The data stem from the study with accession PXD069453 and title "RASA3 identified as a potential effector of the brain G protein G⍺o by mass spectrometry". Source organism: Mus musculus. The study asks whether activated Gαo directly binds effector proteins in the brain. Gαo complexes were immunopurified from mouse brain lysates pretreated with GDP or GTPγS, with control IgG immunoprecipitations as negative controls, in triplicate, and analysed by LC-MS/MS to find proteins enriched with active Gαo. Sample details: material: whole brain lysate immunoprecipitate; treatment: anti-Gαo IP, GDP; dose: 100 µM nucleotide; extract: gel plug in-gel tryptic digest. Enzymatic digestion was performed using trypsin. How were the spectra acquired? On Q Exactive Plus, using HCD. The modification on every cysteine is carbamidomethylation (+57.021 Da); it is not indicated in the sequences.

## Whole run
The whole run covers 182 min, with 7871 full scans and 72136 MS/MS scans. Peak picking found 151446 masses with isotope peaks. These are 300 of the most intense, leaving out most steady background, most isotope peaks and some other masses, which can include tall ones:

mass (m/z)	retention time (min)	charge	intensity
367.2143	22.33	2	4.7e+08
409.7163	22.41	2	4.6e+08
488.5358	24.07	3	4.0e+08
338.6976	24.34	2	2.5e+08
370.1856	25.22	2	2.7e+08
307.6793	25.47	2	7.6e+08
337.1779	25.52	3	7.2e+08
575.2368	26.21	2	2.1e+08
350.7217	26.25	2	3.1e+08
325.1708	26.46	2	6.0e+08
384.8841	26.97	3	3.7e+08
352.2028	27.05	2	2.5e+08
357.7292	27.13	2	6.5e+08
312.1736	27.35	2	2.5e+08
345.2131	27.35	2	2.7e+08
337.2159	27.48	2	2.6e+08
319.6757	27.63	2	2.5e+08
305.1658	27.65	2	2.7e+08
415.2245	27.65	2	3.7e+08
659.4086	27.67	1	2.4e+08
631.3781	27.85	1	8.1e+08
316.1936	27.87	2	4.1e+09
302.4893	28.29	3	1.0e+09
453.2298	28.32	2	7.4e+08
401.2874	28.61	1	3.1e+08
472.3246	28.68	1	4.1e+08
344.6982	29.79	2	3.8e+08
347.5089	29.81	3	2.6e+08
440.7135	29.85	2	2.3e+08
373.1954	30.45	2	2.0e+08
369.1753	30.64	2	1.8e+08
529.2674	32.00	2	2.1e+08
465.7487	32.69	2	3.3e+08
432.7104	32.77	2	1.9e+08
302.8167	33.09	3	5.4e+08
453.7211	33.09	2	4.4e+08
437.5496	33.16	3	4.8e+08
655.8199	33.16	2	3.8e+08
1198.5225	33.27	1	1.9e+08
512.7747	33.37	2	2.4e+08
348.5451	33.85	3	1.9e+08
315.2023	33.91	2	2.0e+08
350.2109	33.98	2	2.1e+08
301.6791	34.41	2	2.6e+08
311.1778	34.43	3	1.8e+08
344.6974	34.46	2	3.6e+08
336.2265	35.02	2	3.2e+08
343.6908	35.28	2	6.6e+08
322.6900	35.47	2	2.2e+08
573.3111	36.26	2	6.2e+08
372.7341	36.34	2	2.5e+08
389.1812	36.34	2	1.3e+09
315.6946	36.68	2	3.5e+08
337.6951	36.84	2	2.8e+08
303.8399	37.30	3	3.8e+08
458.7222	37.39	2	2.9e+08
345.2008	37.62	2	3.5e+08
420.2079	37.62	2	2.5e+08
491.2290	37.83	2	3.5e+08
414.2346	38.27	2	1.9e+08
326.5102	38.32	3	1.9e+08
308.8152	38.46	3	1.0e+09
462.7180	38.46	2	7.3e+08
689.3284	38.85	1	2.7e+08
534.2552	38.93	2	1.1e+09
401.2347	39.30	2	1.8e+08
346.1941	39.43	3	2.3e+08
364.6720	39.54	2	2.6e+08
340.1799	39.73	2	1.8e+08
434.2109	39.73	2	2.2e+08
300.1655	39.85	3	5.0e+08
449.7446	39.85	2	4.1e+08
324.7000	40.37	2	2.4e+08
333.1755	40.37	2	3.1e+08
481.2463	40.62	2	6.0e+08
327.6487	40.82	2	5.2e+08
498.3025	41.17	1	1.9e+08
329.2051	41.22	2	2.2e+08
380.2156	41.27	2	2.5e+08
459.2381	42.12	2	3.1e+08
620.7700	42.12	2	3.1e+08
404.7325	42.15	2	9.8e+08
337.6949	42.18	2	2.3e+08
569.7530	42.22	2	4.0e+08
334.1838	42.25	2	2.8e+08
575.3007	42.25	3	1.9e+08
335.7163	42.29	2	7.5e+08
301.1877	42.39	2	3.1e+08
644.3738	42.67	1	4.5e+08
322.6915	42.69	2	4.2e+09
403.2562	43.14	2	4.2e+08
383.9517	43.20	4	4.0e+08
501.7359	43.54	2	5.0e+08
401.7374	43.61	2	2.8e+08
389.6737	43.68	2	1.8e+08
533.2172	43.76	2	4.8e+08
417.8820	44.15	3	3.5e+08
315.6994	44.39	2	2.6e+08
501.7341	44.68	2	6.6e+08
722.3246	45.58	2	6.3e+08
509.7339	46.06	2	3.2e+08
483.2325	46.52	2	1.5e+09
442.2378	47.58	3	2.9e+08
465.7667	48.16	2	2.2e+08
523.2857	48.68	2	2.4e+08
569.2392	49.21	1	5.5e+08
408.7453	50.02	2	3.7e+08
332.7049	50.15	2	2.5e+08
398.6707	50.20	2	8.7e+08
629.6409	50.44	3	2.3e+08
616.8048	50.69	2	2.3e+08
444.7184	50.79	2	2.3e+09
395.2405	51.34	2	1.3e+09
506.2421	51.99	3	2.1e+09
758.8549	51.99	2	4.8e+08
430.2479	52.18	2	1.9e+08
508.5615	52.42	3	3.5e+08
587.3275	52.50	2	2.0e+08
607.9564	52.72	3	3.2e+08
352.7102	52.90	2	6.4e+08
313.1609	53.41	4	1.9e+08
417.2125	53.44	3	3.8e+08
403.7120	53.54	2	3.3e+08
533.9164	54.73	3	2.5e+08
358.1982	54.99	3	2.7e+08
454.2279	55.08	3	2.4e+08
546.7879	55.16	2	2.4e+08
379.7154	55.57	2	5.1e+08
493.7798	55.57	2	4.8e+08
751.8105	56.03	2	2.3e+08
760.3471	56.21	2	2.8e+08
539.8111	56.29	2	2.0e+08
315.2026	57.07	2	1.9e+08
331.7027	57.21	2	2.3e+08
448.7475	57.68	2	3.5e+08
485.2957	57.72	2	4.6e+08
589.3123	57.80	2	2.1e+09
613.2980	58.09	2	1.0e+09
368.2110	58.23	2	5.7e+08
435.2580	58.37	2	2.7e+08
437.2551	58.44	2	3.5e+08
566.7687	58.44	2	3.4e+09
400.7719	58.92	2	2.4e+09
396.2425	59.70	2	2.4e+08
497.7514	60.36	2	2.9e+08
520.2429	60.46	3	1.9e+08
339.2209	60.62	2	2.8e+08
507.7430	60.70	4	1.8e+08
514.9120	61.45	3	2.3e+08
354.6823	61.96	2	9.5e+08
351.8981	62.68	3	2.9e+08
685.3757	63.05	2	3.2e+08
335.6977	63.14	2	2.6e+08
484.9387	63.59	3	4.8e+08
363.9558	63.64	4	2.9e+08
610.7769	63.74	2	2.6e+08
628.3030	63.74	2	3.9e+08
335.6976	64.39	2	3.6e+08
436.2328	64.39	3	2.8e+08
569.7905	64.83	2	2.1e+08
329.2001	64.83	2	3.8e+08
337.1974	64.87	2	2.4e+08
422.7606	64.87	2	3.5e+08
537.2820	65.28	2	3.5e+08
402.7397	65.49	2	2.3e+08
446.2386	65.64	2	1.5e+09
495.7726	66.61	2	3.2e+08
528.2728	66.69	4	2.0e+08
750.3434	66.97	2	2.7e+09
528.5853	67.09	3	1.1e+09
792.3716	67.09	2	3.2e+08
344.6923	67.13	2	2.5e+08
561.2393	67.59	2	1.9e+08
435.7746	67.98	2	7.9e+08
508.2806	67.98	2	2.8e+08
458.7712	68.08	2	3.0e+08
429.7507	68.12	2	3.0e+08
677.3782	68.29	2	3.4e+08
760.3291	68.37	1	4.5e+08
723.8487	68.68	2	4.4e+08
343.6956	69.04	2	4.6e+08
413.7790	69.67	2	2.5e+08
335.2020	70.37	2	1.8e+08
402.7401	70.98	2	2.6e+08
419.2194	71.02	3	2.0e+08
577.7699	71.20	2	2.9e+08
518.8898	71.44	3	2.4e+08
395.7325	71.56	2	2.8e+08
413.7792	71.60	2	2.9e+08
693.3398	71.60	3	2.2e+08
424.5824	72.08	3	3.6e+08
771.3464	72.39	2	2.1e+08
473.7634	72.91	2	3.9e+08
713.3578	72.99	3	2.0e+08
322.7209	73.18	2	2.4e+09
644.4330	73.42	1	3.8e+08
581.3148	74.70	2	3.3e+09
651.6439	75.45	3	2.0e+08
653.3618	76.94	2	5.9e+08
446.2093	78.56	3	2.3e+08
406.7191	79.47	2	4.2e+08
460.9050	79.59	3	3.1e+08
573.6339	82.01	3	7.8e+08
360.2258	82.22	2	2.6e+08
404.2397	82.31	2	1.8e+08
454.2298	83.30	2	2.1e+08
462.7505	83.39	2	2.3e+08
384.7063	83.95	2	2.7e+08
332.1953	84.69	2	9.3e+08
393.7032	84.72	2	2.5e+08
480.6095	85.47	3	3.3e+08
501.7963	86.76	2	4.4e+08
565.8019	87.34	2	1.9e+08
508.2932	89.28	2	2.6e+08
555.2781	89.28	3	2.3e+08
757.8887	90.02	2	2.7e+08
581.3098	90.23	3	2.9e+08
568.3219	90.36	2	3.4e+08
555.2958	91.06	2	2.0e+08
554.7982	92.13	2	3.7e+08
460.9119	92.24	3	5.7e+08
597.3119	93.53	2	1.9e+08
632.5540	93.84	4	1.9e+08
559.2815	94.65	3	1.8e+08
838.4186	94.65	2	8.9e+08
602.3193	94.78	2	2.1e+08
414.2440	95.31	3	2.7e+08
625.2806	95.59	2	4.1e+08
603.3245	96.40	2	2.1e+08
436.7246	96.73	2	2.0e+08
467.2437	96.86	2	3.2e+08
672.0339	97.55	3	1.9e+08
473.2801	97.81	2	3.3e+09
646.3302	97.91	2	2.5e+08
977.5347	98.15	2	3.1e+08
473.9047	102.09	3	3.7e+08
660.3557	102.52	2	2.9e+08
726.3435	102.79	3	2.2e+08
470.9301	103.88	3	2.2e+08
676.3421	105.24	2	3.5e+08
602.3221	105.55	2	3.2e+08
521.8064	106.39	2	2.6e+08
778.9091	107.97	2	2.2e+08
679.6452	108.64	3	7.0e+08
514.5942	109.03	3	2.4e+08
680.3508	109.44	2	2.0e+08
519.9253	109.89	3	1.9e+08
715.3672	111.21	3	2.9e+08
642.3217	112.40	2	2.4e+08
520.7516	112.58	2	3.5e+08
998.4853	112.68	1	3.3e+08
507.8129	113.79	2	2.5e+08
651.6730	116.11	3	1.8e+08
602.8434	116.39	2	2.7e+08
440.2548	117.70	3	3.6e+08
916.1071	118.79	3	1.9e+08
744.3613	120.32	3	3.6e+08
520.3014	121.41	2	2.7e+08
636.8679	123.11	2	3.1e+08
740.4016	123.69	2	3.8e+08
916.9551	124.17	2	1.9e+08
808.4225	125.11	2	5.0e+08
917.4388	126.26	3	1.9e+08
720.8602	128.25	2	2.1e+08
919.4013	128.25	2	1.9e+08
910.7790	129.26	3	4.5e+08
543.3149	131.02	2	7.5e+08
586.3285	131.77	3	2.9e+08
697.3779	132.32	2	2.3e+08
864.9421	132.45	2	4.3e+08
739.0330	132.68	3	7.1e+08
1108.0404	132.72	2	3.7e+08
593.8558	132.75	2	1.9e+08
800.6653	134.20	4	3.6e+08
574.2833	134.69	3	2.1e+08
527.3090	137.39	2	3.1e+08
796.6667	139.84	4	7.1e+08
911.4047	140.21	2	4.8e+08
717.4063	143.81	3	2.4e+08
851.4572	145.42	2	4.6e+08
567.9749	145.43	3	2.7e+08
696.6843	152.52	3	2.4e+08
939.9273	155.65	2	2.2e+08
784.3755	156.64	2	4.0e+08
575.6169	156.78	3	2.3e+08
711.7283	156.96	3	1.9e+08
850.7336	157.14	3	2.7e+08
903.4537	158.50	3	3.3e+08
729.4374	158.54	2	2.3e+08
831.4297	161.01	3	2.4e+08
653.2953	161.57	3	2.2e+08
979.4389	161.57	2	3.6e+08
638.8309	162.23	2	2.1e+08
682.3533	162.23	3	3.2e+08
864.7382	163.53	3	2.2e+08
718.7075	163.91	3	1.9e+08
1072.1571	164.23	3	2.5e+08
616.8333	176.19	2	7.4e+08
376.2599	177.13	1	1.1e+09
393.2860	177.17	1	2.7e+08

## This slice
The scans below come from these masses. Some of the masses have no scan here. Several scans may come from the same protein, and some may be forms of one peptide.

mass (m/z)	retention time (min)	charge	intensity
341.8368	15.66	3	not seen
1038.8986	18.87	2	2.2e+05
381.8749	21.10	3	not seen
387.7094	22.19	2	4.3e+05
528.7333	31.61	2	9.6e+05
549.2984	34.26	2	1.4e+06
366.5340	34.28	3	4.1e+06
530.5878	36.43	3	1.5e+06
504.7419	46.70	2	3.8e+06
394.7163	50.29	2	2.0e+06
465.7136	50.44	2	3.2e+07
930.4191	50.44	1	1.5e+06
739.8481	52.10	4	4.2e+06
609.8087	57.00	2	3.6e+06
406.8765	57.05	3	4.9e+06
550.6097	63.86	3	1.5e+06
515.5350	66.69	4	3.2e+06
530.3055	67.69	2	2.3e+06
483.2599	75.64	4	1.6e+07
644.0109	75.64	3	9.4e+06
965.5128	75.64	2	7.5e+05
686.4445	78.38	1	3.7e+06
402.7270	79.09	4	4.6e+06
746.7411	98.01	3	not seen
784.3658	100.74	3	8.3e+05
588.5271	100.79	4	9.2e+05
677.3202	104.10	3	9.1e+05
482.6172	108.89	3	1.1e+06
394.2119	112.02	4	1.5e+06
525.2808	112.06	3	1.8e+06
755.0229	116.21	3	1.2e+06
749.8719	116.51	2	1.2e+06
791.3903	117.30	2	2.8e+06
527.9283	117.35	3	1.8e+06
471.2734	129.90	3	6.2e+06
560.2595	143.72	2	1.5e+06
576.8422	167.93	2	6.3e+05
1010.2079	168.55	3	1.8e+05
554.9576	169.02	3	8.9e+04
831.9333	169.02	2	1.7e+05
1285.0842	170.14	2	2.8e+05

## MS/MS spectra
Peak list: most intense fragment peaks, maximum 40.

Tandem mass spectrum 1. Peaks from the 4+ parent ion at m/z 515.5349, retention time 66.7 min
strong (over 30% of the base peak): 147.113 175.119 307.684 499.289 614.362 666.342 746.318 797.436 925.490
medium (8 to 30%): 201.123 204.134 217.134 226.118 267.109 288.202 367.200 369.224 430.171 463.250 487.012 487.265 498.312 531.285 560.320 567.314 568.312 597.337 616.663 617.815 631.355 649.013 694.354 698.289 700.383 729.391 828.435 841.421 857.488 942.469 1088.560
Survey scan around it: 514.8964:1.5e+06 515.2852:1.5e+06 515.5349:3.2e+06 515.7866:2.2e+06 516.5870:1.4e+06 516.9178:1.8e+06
Top candidate: IPFIRPADQYKDPQNKK at M+1 0.90
Protein: Unconventional myosin-VI (Myo6, Q64331)
Identified fragments: [(147.113, "y1"), (614.362, "y5"), (307.684, "y5++"), (729.391, "y6"), (857.488, "y7"), (616.663, "y15+++"), (649.013, "y16+++"), (487.012, "y16++++"), (597.337, "y5-NH3"), (487.265, "y16++++ iso1")]

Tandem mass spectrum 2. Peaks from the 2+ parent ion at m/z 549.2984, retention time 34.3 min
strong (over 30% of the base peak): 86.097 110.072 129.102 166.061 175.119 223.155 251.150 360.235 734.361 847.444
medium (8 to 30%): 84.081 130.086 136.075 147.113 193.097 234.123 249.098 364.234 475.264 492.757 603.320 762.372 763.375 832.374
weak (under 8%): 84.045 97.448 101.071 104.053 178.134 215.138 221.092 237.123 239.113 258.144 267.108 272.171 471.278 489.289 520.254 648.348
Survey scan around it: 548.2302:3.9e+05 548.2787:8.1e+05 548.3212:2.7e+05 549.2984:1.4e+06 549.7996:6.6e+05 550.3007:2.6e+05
Top candidate: IHLMQN(+0.98)GKR 0.99
Protein: Synaptotagmin-1 (Syt1, P46096) (or a close relative)
Identified fragments: [(175.119, "y1"), (360.235, "y3"), (475.264, "y4"), (603.320, "y5"), (734.361, "y6"), (847.444, "y7"), (492.757, "y8++"), (251.150, "b2"), (364.234, "b3"), (223.155, "a2"), (84.045, "Q-NH3 immonium"), (84.081, "K-NH3 immonium"), (86.097, "L/I immonium"), (101.071, "Q immonium"), (104.053, "M immonium"), (110.072, "H immonium")]

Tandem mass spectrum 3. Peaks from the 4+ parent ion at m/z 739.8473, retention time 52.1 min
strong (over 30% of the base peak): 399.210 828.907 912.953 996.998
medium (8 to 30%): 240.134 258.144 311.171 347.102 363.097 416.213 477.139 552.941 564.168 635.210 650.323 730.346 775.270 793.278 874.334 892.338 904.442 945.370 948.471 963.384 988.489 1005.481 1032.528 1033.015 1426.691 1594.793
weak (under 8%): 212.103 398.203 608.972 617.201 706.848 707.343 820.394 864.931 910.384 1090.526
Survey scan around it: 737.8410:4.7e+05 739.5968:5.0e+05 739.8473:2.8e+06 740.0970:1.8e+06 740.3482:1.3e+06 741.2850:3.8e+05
Top candidate: no reliable match

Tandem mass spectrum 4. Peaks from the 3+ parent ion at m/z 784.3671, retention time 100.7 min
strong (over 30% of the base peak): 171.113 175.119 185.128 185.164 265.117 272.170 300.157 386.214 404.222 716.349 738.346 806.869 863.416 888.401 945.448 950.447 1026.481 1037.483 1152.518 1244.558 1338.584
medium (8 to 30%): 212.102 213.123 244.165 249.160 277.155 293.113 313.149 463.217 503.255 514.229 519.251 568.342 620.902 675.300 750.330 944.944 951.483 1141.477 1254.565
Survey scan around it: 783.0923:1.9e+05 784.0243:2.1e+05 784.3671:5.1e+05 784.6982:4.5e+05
Top candidate: GLEYLYLNVHDEDRDDQTR 0.99
Protein: Cytoplasmic dynein 1 light intermediate chain 1 (Dync1li1, Q8R1Q8)
Identified fragments: [(175.119, "y1"), (404.222, "y3"), (519.251, "y4"), (750.330, "y12++"), (806.869, "y13++"), (888.401, "y14++"), (944.944, "y15++"), (1026.481, "y16++"), (171.113, "b2"), (300.157, "b3"), (463.217, "b4"), (386.214, "y3-H2O"), (249.160, "internal YL-CO"), (265.117, "internal EY-CO"), (277.155, "internal YL"), (293.113, "internal EY"), (945.448, "y15++ iso1")]

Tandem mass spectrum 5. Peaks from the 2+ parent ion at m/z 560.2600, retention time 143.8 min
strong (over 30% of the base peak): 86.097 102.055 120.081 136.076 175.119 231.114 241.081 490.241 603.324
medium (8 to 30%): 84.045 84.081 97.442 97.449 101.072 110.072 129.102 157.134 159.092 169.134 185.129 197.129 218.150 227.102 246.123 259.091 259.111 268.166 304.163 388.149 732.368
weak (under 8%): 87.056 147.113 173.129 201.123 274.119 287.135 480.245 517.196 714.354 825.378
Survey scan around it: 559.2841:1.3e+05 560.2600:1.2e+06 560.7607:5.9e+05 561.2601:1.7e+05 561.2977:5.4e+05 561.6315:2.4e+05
Top candidate: (-17.03)-QFEEIWER 0.99
Protein: Unconventional myosin-VI (Myo6, Q64331)
Identified fragments: [(175.119, "y1"), (304.163, "y2"), (490.241, "y3"), (603.324, "y4"), (732.368, "y5"), (259.111, "b2"), (388.149, "b3"), (517.196, "b4"), (287.135, "y2-NH3"), (714.354, "y5-H2O"), (84.045, "a1"), (231.114, "a2"), (241.081, "internal EE-H2O"), (259.091, "internal EE"), (86.097, "L/I immonium"), (101.072, "Q immonium"), (102.055, "E immonium"), (120.081, "F immonium"), (159.092, "W immonium")]

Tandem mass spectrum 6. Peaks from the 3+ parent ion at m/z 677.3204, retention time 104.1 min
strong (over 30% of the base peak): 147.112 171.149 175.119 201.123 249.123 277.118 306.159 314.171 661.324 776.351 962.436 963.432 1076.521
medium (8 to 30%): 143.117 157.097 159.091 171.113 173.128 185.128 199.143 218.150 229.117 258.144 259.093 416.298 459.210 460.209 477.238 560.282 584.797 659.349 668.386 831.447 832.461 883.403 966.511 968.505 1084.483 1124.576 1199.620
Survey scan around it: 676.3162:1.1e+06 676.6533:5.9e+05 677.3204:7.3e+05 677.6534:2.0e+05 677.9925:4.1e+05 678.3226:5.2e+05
Top candidate: VVDAPGGGSMLVM(+15.99)EHLDMR 0.45; VVDAPGGGSM(+15.99)LVMEHLDMR 0.15
Protein: Ketosamine-3-kinase (Fn3krp, Q8K274), if the peptide is right
Identified fragments under the best match: [(175.119, "y1"), (306.159, "y2"), (199.143, "b2"), (314.171, "b3"), (171.149, "a2")]

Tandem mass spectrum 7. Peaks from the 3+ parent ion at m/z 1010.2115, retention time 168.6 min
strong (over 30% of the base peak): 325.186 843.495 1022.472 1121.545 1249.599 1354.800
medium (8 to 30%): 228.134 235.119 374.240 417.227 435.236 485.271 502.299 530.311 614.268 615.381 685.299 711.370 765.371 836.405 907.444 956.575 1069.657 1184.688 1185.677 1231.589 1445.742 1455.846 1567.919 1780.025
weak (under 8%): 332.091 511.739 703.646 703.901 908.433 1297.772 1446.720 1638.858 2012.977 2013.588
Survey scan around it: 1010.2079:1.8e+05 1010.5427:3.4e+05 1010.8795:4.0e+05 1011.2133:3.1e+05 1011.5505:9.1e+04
Top candidate: (+26.02)-AHVTLGCAADVQPVQTGLDLLDILQQVK 0.85
Protein: 2',3'-cyclic-nucleotide 3'-phosphodiesterase (Cnp, P16330)
Identified fragments: [(374.240, "y3"), (502.299, "y4"), (615.381, "y5"), (843.495, "y7"), (956.575, "y8"), (1069.657, "y9"), (1184.688, "y10"), (1297.772, "y11"), (1354.800, "y12"), (1455.846, "y13"), (1780.025, "y16"), (235.119, "b2"), (435.236, "b4"), (765.371, "b7"), (836.405, "b8"), (907.444, "b9"), (1022.472, "b10"), (511.739, "b10++"), (1121.545, "b11"), (1249.599, "b12"), (485.271, "y4-NH3"), (417.227, "b4-H2O"), (530.311, "b5-H2O"), (1231.589, "b12-H2O"), (228.134, "internal VQ"), (325.186, "internal VQP")]

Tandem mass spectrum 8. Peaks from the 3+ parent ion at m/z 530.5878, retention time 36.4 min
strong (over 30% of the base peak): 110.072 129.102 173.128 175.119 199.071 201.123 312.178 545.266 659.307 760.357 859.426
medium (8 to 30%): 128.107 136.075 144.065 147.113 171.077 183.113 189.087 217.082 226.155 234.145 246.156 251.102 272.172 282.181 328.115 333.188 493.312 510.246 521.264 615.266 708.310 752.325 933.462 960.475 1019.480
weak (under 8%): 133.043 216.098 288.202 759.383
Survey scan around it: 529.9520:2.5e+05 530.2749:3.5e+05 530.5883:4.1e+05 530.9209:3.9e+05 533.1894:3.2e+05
Top candidate: DTEPKPGLHGMDHR 0.90
Protein: IQ motif and SEC7 domain-containing protein 1 (Iqsec1, Q8R0S2)
Identified fragments: [(175.119, "y1"), (312.178, "y2"), (615.266, "y5"), (752.325, "y6"), (1019.480, "y9"), (510.246, "y9++"), (217.082, "b2"), (199.071, "b2-H2O"), (328.115, "b3-H2O"), (189.087, "a2"), (493.312, "internal PKPGL"), (110.072, "H immonium")]

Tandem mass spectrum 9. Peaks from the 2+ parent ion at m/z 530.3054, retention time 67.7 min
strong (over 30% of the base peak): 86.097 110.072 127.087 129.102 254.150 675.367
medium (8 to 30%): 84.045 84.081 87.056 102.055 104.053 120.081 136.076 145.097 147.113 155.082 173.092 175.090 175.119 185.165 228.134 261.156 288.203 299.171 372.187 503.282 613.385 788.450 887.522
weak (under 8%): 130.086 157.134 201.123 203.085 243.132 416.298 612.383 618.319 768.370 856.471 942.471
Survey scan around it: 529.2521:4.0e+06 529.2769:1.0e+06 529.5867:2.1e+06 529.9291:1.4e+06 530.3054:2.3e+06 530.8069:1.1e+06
Top candidate: ATVLGTELQK 0.90
Protein: Coiled-coil domain containing 92B (Ccdc92b, Q5SUE3)
Identified fragments: [(147.113, "y1"), (675.367, "y6"), (788.450, "y7"), (887.522, "y8"), (173.092, "b2"), (129.102, "y1-H2O"), (130.086, "y1-NH3"), (155.082, "b2-H2O"), (254.150, "b3-H2O"), (145.097, "a2"), (84.045, "E-H2O immonium"), (84.081, "K-NH3 immonium"), (86.097, "L/I immonium"), (102.055, "E immonium")]

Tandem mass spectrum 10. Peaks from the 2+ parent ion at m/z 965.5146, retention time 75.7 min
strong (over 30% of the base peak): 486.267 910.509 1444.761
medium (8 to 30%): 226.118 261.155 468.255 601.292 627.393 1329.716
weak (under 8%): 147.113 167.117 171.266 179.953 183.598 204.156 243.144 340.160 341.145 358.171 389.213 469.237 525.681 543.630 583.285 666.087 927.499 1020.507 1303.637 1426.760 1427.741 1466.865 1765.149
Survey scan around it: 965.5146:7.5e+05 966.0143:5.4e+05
Top candidate: IPFIRPADQYKDPQNK 0.90
Protein: Unconventional myosin-VI (Myo6, Q64331)
Identified fragments: [(147.113, "y1"), (261.155, "y2"), (389.213, "y3"), (486.267, "y4"), (601.292, "y5"), (1020.507, "y8"), (1303.637, "y11"), (627.393, "b5"), (910.509, "b8"), (1329.716, "b11"), (1444.761, "b12"), (243.144, "y2-H2O"), (468.255, "y4-H2O"), (469.237, "y4-NH3"), (583.285, "y5-H2O"), (1426.760, "b12-H2O"), (1427.741, "b12-NH3"), (226.118, "internal PQ"), (340.160, "internal PQN"), (341.145, "internal DPQ")]

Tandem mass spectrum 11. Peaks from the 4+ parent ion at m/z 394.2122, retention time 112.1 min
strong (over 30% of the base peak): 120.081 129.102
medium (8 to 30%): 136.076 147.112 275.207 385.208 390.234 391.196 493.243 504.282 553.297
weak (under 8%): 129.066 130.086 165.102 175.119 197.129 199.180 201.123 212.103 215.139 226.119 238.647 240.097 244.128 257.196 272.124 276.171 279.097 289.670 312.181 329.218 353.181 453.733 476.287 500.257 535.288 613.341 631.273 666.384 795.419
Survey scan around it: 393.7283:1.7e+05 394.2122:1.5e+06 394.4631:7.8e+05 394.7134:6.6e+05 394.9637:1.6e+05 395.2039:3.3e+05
Top candidate: FKDIFQEIYDKK 0.99
Protein: Isocitrate dehydrogenase [NADP] cytoplasmic (Idh1, O88844)
Identified fragments: [(147.112, "y1"), (275.207, "y2"), (390.234, "y3"), (553.297, "y4"), (666.384, "y5"), (795.419, "y6"), (276.171, "b2"), (391.196, "b3"), (504.282, "b4"), (129.102, "y1-H2O"), (130.086, "y1-NH3"), (257.196, "y2-H2O"), (535.288, "y4-H2O"), (453.733, "y7-NH3++"), (244.128, "b4-NH3++"), (476.287, "a4"), (279.097, "internal YD"), (120.081, "F immonium"), (136.076, "Y immonium")]

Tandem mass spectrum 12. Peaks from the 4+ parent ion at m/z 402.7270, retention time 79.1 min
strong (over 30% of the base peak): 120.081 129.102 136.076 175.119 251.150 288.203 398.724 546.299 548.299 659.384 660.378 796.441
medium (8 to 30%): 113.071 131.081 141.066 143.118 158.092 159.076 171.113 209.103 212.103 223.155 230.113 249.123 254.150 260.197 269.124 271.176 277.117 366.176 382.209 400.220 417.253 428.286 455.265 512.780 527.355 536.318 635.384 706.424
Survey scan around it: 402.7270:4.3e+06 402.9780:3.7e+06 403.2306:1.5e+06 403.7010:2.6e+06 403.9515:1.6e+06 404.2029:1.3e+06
Top candidate: LGTQLADLHLENKR 0.99
Protein: Ketosamine-3-kinase (Fn3krp, Q8K274)
Identified fragments: [(175.119, "y1"), (417.253, "y3"), (546.299, "y4"), (659.384, "y5"), (796.441, "y6"), (398.724, "y6++"), (455.265, "y7++"), (512.780, "y8++"), (548.299, "y9++"), (171.113, "b2"), (400.220, "b4"), (158.092, "y1-NH3"), (254.150, "b3-H2O"), (382.209, "b4-H2O"), (143.118, "a2"), (131.081, "internal GT-CO"), (141.066, "internal GT-H2O"), (159.076, "internal GT"), (212.103, "internal TQ-H2O"), (223.155, "internal LH-CO"), (230.113, "internal TQ"), (251.150, "internal LH"), (366.176, "internal DLH")]

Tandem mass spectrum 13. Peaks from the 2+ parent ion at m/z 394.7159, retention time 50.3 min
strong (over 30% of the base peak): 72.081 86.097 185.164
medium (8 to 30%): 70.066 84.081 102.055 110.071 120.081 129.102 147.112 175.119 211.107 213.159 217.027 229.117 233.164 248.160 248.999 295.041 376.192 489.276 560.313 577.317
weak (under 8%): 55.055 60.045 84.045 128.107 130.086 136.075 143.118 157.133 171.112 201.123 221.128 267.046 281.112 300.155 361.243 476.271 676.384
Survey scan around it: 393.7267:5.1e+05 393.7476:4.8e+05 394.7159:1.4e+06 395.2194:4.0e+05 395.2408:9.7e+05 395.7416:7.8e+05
Top candidate: (+42.01)-SVALSNR 0.95
Protein: Allograft inflammatory factor 1-like (Aif1l, Q9EQX4)
Identified fragments: [(175.119, "y1"), (376.192, "y3"), (489.276, "y4"), (560.313, "y5"), (229.117, "b2"), (300.155, "b3"), (211.107, "b2-H2O"), (102.055, "a1"), (201.123, "a2"), (143.118, "internal VA-CO"), (171.112, "internal VA"), (60.045, "S immonium"), (72.081, "V immonium"), (86.097, "L/I immonium")]

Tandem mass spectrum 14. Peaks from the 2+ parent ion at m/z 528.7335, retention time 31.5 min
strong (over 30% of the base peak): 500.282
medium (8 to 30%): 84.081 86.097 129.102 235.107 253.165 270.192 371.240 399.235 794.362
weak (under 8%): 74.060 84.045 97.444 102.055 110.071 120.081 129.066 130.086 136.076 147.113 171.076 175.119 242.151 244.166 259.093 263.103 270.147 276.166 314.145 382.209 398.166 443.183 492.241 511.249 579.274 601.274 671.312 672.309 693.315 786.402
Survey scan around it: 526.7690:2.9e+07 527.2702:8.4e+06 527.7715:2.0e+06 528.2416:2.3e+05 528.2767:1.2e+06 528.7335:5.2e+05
Top candidate: DFTNSSETR 0.99
Protein: CLIP-associating protein 2 (Clasp2, Q8BRT1)
Identified fragments: [(175.119, "y1"), (276.166, "y2"), (492.241, "y4"), (579.274, "y5"), (693.315, "y6"), (794.362, "y7"), (263.103, "b2"), (235.107, "a2"), (74.060, "T immonium"), (84.045, "E-H2O immonium"), (102.055, "E immonium"), (120.081, "F immonium")]

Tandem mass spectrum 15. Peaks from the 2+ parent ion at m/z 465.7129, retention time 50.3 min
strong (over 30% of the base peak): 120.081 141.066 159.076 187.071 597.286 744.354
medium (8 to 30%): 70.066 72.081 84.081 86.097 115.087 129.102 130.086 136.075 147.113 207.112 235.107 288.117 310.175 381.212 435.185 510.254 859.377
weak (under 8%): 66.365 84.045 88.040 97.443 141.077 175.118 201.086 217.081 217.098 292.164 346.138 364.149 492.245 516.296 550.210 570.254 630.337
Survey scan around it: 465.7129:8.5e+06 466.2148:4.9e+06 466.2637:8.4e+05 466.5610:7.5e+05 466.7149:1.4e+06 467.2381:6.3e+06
Top candidate: ADFSEAYK 0.99
Protein: 2',3'-cyclic-nucleotide 3'-phosphodiesterase (Cnp, P16330)
Identified fragments: [(147.113, "y1"), (310.175, "y2"), (381.212, "y3"), (510.254, "y4"), (597.286, "y5"), (744.354, "y6"), (859.377, "y7"), (187.071, "b2"), (550.210, "b5"), (129.102, "y1-H2O"), (130.086, "y1-NH3"), (292.164, "y2-H2O"), (492.245, "y4-H2O"), (159.076, "a2"), (201.086, "internal EA"), (207.112, "internal FS-CO"), (217.081, "internal SE"), (217.098, "internal FS-H2O"), (235.107, "internal FS"), (288.117, "internal SEA"), (346.138, "internal FSE-H2O"), (364.149, "internal FSE"), (435.185, "internal FSEA"), (84.045, "E-H2O immonium"), (84.081, "K-NH3 immonium"), (88.040, "D immonium"), (120.081, "F immonium"), (136.075, "Y immonium")]

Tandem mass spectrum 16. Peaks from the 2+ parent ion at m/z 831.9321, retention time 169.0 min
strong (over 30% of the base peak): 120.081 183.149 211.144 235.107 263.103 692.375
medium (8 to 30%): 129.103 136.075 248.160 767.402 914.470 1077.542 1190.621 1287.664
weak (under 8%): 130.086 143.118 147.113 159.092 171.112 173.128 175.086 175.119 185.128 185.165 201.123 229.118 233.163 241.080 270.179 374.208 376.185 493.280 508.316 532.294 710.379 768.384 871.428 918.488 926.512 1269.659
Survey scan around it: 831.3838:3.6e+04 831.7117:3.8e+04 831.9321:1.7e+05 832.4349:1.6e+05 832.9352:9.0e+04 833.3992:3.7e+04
Top candidate: DFLPLYFGW(+15.99)FLTK 0.90
Protein: 2',3'-cyclic-nucleotide 3'-phosphodiesterase (Cnp, P16330)
Identified fragments: [(147.113, "y1"), (248.160, "y2"), (508.316, "y4"), (710.379, "y5"), (767.402, "y6"), (914.470, "y7"), (1077.542, "y8"), (1190.621, "y9"), (1287.664, "y10"), (263.103, "b2"), (376.185, "b3"), (129.103, "y1-H2O"), (130.086, "y1-NH3"), (692.375, "y5-H2O"), (1269.659, "y10-H2O"), (235.107, "a2"), (183.149, "internal LP-CO"), (211.144, "internal LP"), (374.208, "internal PLY"), (120.081, "F immonium"), (136.075, "Y immonium"), (159.092, "W immonium")]

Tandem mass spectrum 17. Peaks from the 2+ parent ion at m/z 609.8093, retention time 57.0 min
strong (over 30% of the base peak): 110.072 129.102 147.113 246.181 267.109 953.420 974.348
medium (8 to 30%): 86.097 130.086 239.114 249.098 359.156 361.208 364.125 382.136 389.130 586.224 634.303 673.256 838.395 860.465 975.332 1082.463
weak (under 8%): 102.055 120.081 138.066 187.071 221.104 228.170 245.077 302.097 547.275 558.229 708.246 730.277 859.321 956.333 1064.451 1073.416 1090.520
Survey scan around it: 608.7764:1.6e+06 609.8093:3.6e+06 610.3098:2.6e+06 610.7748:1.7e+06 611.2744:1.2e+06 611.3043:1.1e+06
Top candidate: KDDPMLLSSGR 0.60
Protein: Protein-L-isoaspartate(D-aspartate) O-methyltransferase (Pcmt1, P23506), if the peptide is right
Identified fragments: [(860.465, "y8"), (1090.520, "y10"), (359.156, "b3"), (86.097, "L/I immonium")]

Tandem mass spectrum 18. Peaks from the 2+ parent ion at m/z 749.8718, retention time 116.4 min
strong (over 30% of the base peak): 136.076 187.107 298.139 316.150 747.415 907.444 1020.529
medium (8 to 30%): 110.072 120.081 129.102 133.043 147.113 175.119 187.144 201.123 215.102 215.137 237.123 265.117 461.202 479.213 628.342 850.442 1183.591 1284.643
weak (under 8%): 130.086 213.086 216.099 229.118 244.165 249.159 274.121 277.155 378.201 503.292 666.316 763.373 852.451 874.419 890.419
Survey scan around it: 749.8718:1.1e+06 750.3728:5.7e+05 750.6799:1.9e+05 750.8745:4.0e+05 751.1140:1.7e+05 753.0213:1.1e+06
Top candidate: DVTYICPFTGAVR 0.99
Protein: Phosphatidylinositol-3,5-bisphosphate 3-phosphatase MTMR2 (Mtmr2, Q9Z2D1)
Identified fragments: [(175.119, "y1"), (503.292, "y5"), (747.415, "y7"), (907.444, "y8"), (1020.529, "y9"), (1183.591, "y10"), (1284.643, "y11"), (215.102, "b2"), (316.150, "b3"), (479.213, "b4"), (890.419, "y8-NH3"), (298.139, "b3-H2O"), (461.202, "b4-H2O"), (187.107, "a2"), (201.123, "internal VT"), (237.123, "internal TY-CO"), (249.159, "internal YI-CO"), (265.117, "internal TY"), (274.121, "internal IC"), (277.155, "internal YI"), (378.201, "internal TYI"), (120.081, "F immonium"), (133.043, "C(cam) immonium"), (136.076, "Y immonium")]

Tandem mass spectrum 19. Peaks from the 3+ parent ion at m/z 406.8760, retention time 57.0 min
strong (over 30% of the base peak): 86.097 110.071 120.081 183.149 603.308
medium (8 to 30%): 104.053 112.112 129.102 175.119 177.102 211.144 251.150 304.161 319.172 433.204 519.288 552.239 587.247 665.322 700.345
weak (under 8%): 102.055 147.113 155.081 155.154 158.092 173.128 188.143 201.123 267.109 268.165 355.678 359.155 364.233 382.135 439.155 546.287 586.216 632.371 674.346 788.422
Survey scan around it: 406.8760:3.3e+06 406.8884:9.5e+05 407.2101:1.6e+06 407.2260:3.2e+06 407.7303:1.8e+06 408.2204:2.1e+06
Top candidate: KDDPMLLSSGR 0.99
Protein: Protein-L-isoaspartate(D-aspartate) O-methyltransferase (Pcmt1, P23506)
Identified fragments: [(175.119, "y1"), (319.172, "y3"), (519.288, "y5"), (632.371, "y6"), (359.155, "b3"), (587.247, "b5"), (158.092, "y1-NH3"), (86.097, "L/I immonium"), (104.053, "M immonium")]

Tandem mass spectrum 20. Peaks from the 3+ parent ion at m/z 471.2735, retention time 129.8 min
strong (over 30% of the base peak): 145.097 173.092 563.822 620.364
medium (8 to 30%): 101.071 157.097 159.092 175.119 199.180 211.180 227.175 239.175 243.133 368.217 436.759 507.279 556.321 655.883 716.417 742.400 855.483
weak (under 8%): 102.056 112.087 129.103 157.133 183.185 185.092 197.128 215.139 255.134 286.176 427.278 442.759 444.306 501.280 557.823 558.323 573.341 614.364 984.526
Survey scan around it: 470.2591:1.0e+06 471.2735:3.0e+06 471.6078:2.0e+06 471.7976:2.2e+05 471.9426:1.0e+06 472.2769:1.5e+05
Top candidate: ATATVRPAAQ(+0.98)RLR 0.30
Protein: Serine hydrolase BPHL (Bphl, Q8R164), if the peptide is right
Identified fragments: [(175.119, "y1"), (444.306, "y3"), (573.341, "y4"), (620.364, "y11++"), (173.092, "b2"), (427.278, "y3-NH3"), (556.321, "y4-NH3"), (145.097, "a2"), (112.087, "R-NH3 immonium")]

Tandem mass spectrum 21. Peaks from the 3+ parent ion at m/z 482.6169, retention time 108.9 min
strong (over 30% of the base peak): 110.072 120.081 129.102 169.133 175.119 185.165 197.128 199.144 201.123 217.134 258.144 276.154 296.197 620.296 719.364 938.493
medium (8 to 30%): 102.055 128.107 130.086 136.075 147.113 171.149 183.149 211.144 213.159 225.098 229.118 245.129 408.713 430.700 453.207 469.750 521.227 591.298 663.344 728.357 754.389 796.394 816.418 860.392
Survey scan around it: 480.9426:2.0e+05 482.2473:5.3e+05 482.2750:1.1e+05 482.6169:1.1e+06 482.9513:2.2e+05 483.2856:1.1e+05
Top candidate: LPVVVPLHSLDEK 0.99
Protein: ATP-dependent clpX-like chaperone, mitochondrial (Clpx, Q9JHS4)
Identified fragments: [(147.113, "y1"), (276.154, "y2"), (591.298, "y5"), (728.357, "y6"), (938.493, "y8"), (469.750, "y8++"), (211.144, "b2"), (129.102, "y1-H2O"), (130.086, "y1-NH3"), (258.144, "y2-H2O"), (183.149, "a2"), (296.197, "internal PVV"), (453.207, "internal HSLD"), (663.344, "internal PLHSLD"), (102.055, "E immonium"), (110.072, "H immonium")]

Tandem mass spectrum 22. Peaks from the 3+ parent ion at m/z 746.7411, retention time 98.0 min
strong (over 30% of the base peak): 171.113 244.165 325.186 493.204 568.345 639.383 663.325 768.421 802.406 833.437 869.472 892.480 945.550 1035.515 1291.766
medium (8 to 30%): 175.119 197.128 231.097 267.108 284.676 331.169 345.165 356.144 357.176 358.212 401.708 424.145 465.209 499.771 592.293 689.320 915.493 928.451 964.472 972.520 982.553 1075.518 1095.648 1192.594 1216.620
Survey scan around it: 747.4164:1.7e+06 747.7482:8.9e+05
Top candidate: not identified

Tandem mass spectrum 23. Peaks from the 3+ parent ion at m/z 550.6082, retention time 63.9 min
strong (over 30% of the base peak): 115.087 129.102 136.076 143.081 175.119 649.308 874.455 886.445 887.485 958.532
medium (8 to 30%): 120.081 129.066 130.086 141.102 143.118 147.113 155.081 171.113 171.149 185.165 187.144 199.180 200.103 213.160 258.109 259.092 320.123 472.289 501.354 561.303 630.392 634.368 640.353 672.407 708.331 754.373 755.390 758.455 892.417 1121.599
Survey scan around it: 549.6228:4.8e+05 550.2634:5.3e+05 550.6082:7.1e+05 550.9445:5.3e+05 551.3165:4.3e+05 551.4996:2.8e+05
Top candidate: AAGAEEYAQ(+0.98)QEVVKR 0.95
Protein: 2',3'-cyclic-nucleotide 3'-phosphodiesterase (Cnp, P16330)
Identified fragments: [(175.119, "y1"), (501.354, "y4"), (630.392, "y5"), (758.455, "y6"), (887.485, "y7"), (958.532, "y8"), (1121.599, "y9"), (561.303, "y9++"), (754.373, "y13++"), (143.081, "b2"), (200.103, "b3"), (115.087, "a2"), (129.066, "internal AG"), (258.109, "internal Q(+0.98)Q"), (259.092, "internal EE"), (136.076, "Y immonium")]

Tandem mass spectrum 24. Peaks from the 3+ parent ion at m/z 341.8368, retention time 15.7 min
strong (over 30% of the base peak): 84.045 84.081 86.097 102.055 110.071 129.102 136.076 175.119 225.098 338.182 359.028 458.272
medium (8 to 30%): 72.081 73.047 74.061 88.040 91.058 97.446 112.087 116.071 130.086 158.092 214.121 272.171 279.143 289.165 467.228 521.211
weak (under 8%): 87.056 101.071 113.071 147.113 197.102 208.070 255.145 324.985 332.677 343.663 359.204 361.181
Top candidate: RREDEYR 0.65; DREREYR 0.25
Protein: ATP-dependent clpX-like chaperone, mitochondrial (Clpx, Q9JHS4), if the peptide is right
Identified fragments under the best match: [(175.119, "y1"), (338.182, "y2"), (467.228, "y3"), (279.143, "b4++"), (343.663, "b5++"), (158.092, "y1-NH3"), (84.045, "E-H2O immonium"), (88.040, "D immonium"), (102.055, "E immonium"), (112.087, "R-NH3 immonium"), (136.076, "Y immonium")]

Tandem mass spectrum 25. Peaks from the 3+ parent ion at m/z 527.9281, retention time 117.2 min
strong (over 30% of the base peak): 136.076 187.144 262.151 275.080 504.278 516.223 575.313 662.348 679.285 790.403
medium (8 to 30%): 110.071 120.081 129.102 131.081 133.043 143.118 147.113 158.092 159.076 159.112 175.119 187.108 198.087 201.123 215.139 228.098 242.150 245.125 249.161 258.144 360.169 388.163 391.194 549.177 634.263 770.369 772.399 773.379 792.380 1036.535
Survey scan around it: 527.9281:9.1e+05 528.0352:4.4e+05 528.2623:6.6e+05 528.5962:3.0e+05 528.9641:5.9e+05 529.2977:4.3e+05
Top candidate: CGGIQYLQSAIESR 0.99
Protein: Unconventional myosin-VI (Myo6, Q64331)
Identified fragments: [(175.119, "y1"), (262.151, "y2"), (391.194, "y3"), (504.278, "y4"), (575.313, "y5"), (662.348, "y6"), (790.403, "y7"), (275.080, "b3"), (388.163, "b4"), (516.223, "b5"), (679.285, "b6"), (792.380, "b7"), (158.092, "y1-NH3"), (245.125, "y2-NH3"), (772.399, "y7-H2O"), (773.379, "y7-NH3"), (133.043, "a1"), (360.169, "a4"), (131.081, "internal SA-CO"), (159.076, "internal SA"), (242.150, "internal IQ"), (136.076, "Y immonium")]

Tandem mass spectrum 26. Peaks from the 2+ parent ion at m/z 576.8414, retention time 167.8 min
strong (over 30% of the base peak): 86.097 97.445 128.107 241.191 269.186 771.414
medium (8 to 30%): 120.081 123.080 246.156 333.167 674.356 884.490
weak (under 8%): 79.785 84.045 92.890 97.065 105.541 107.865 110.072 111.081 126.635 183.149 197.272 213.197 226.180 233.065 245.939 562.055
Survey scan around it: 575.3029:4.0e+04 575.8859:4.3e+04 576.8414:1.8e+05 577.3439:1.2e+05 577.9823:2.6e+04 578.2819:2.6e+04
Top candidate: no reliable match

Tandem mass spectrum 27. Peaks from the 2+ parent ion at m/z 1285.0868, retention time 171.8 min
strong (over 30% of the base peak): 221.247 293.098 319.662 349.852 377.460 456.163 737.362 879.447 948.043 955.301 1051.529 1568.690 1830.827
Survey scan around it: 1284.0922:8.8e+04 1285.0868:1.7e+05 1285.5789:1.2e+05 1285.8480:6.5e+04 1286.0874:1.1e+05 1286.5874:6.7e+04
Top candidate: NSPGCQVASNPRQAAYEMRM(+15.99)QR at M+2 0.15; NSPGCQVASNPRQAAYEM(+15.99)RMQR at M+2 0.10; NSP(+15.99)GCQVASNPRQAAYEMRMQR at M+2 0.10
Protein: 5'-3' exoribonuclease 2 (Xrn2, Q9DBR1), if the peptide is right
Identified fragments under the best match: [(737.362, "y5"), (1830.827, "b17")]

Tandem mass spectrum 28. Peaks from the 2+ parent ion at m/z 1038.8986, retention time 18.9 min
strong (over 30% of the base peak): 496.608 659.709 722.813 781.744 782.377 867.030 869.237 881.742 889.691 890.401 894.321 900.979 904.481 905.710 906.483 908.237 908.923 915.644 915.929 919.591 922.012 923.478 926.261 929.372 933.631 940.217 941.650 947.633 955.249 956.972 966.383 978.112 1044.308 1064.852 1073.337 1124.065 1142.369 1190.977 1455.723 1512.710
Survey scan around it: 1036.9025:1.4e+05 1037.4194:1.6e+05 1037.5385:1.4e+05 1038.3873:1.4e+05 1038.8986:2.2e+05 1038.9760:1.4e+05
Top candidate: unidentified

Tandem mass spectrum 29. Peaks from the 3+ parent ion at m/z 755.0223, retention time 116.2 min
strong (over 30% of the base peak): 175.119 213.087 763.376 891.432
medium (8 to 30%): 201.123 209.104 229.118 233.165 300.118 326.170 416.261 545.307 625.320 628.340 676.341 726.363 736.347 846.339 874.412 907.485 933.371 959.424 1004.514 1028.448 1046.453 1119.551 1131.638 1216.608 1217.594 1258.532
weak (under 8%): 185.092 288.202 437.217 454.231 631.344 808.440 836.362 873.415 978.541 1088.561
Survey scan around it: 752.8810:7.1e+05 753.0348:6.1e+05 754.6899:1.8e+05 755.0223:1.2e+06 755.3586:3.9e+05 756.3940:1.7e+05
Top candidate: ADALREEMEEAANRVEICR at M+1 0.60
Protein: Rho GTPase-activating protein 44 (Arhgap44, Q5SSM3), if the peptide is right
Identified fragments: [(175.119, "y1"), (676.341, "y5"), (1088.561, "y9"), (1217.594, "y10"), (1028.448, "b9-NH3")]

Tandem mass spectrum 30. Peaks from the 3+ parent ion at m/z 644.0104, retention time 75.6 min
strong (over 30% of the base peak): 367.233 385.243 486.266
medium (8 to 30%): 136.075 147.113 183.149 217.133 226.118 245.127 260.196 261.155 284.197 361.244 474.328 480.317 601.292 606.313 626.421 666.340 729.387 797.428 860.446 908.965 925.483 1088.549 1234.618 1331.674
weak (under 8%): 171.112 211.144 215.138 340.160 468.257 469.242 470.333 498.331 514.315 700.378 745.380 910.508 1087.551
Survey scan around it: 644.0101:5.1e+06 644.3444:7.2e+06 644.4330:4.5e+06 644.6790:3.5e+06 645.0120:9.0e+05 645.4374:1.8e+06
The same neutral mass as scan 10, in a different charge state and at about the same time. Shared peaks include that scan's b8, y1, y2, y4 and y5.
Top candidate: IPFIRPADQYKDPQNK 0.99
Protein: Unconventional myosin-VI (Myo6, Q64331)
Identified fragments: [(147.113, "y1"), (261.155, "y2"), (486.266, "y4"), (601.292, "y5"), (729.387, "y6"), (860.446, "y14++"), (908.965, "y15++"), (606.313, "y15+++"), (211.144, "b2"), (910.508, "b8"), (468.257, "y4-H2O"), (469.242, "y4-NH3"), (183.149, "a2"), (340.160, "internal PQN"), (514.315, "internal PFIR"), (136.075, "Y immonium")]

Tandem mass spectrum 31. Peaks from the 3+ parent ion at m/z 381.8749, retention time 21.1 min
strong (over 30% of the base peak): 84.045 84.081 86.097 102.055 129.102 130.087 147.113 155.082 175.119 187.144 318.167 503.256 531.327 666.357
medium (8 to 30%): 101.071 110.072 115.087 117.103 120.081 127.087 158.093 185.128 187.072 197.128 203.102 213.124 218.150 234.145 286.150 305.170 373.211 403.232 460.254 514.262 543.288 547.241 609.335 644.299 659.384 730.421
Top candidate: VQGEAQKVER 0.99
Protein: IQ motif and SEC7 domain-containing protein 1 (Iqsec1, Q8R0S2) (or a close relative)
Identified fragments: [(175.119, "y1"), (403.232, "y3"), (531.327, "y4"), (659.384, "y5"), (730.421, "y6"), (158.093, "y1-NH3"), (286.150, "y2-H2O"), (514.262, "y9-NH3++"), (84.045, "E-H2O immonium"), (84.081, "K-NH3 immonium"), (101.071, "Q immonium"), (102.055, "E immonium")]

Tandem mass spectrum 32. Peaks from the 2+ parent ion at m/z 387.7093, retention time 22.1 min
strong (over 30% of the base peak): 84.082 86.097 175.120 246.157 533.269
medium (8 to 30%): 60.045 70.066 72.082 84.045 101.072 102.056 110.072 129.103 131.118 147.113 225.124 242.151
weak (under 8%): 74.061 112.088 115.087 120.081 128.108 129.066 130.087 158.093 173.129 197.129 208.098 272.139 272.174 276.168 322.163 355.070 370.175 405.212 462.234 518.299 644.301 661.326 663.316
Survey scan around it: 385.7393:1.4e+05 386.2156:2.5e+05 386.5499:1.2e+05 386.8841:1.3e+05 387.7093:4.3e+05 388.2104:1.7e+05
Top candidate: no confident match

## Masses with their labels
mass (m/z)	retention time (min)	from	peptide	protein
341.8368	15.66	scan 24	RREDEYR (uncertain)	Clpx, if the peptide is right
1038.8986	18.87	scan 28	unknown	-
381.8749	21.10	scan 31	VQGEAQKVER	Iqsec1 (or a close relative)
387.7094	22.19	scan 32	unknown	-
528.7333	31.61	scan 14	DFTNSSETR	Clasp2
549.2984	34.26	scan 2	IHLMQN(+0.98)GKR	Syt1 (or a close relative)
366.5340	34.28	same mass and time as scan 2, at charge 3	IHLMQN(+0.98)GKR	Syt1 (or a close relative)
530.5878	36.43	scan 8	DTEPKPGLHGMDHR	Iqsec1
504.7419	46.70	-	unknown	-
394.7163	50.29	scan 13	(+42.01)-SVALSNR	Aif1l
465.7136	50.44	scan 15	ADFSEAYK	Cnp
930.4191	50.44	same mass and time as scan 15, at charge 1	ADFSEAYK	Cnp
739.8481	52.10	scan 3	unknown	-
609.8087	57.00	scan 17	KDDPMLLSSGR (uncertain)	Pcmt1, if the peptide is right
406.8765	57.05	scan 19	KDDPMLLSSGR	Pcmt1
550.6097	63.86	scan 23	AAGAEEYAQ(+0.98)QEVVKR	Cnp
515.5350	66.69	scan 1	IPFIRPADQYKDPQNKK at M+1	Myo6
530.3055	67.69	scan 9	ATVLGTELQK	Ccdc92b
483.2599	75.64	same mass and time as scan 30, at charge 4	IPFIRPADQYKDPQNK	Myo6
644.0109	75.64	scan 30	IPFIRPADQYKDPQNK	Myo6
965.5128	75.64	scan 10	IPFIRPADQYKDPQNK	Myo6
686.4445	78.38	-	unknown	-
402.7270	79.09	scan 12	LGTQLADLHLENKR	Fn3krp
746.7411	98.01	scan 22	unknown	-
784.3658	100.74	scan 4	GLEYLYLNVHDEDRDDQTR	Dync1li1
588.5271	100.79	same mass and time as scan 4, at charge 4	GLEYLYLNVHDEDRDDQTR	Dync1li1
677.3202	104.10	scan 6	VVDAPGGGSMLVM(+15.99)EHLDMR (only a guess)	Fn3krp, if the peptide is right
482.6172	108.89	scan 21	LPVVVPLHSLDEK	Clpx
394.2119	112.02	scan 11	FKDIFQEIYDKK	Idh1
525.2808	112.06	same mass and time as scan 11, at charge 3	FKDIFQEIYDKK	Idh1
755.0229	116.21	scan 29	ADALREEMEEAANRVEICR at M+1 (uncertain)	Arhgap44, if the peptide is right
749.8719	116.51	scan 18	DVTYICPFTGAVR	Mtmr2
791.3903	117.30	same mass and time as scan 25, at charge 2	CGGIQYLQSAIESR	Myo6
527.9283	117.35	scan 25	CGGIQYLQSAIESR	Myo6
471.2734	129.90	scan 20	ATATVRPAAQ(+0.98)RLR (only a guess)	Bphl, if the peptide is right
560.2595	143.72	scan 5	(-17.03)-QFEEIWER	Myo6
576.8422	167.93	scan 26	unknown	-
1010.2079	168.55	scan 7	(+26.02)-AHVTLGCAADVQPVQTGLDLLDILQQVK	Cnp
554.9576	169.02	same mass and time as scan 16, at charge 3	DFLPLYFGW(+15.99)FLTK	Cnp
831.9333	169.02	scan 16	DFLPLYFGW(+15.99)FLTK	Cnp
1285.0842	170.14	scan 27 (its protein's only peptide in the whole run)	NSPGCQVASNPRQAAYEMRM(+15.99)QR at M+2 (only a guess)	Xrn2, if the peptide is right (rests on one peptide)

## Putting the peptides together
- Scans 1, 5, 10, 25 and 30: 4 peptides of Unconventional myosin-VI (Myo6, Q64331). These scans cover residues 1150-1166 and 1225-1246 of its 1262 residues.
- Scans 7, 15, 16 and 23: 4 peptides of 2',3'-cyclic-nucleotide 3'-phosphodiesterase (Cnp, P16330). These scans cover residues 94-101, 183-195, 261-275 and 328-355 of its 420 residues.
- Scans 8 and 31: 2 peptides of IQ motif and SEC7 domain-containing protein 1 (Iqsec1, Q8R0S2). These scans cover residues 276-289 and 615-624 of its 961 residues. 1 of the peptides could also come from a close relative.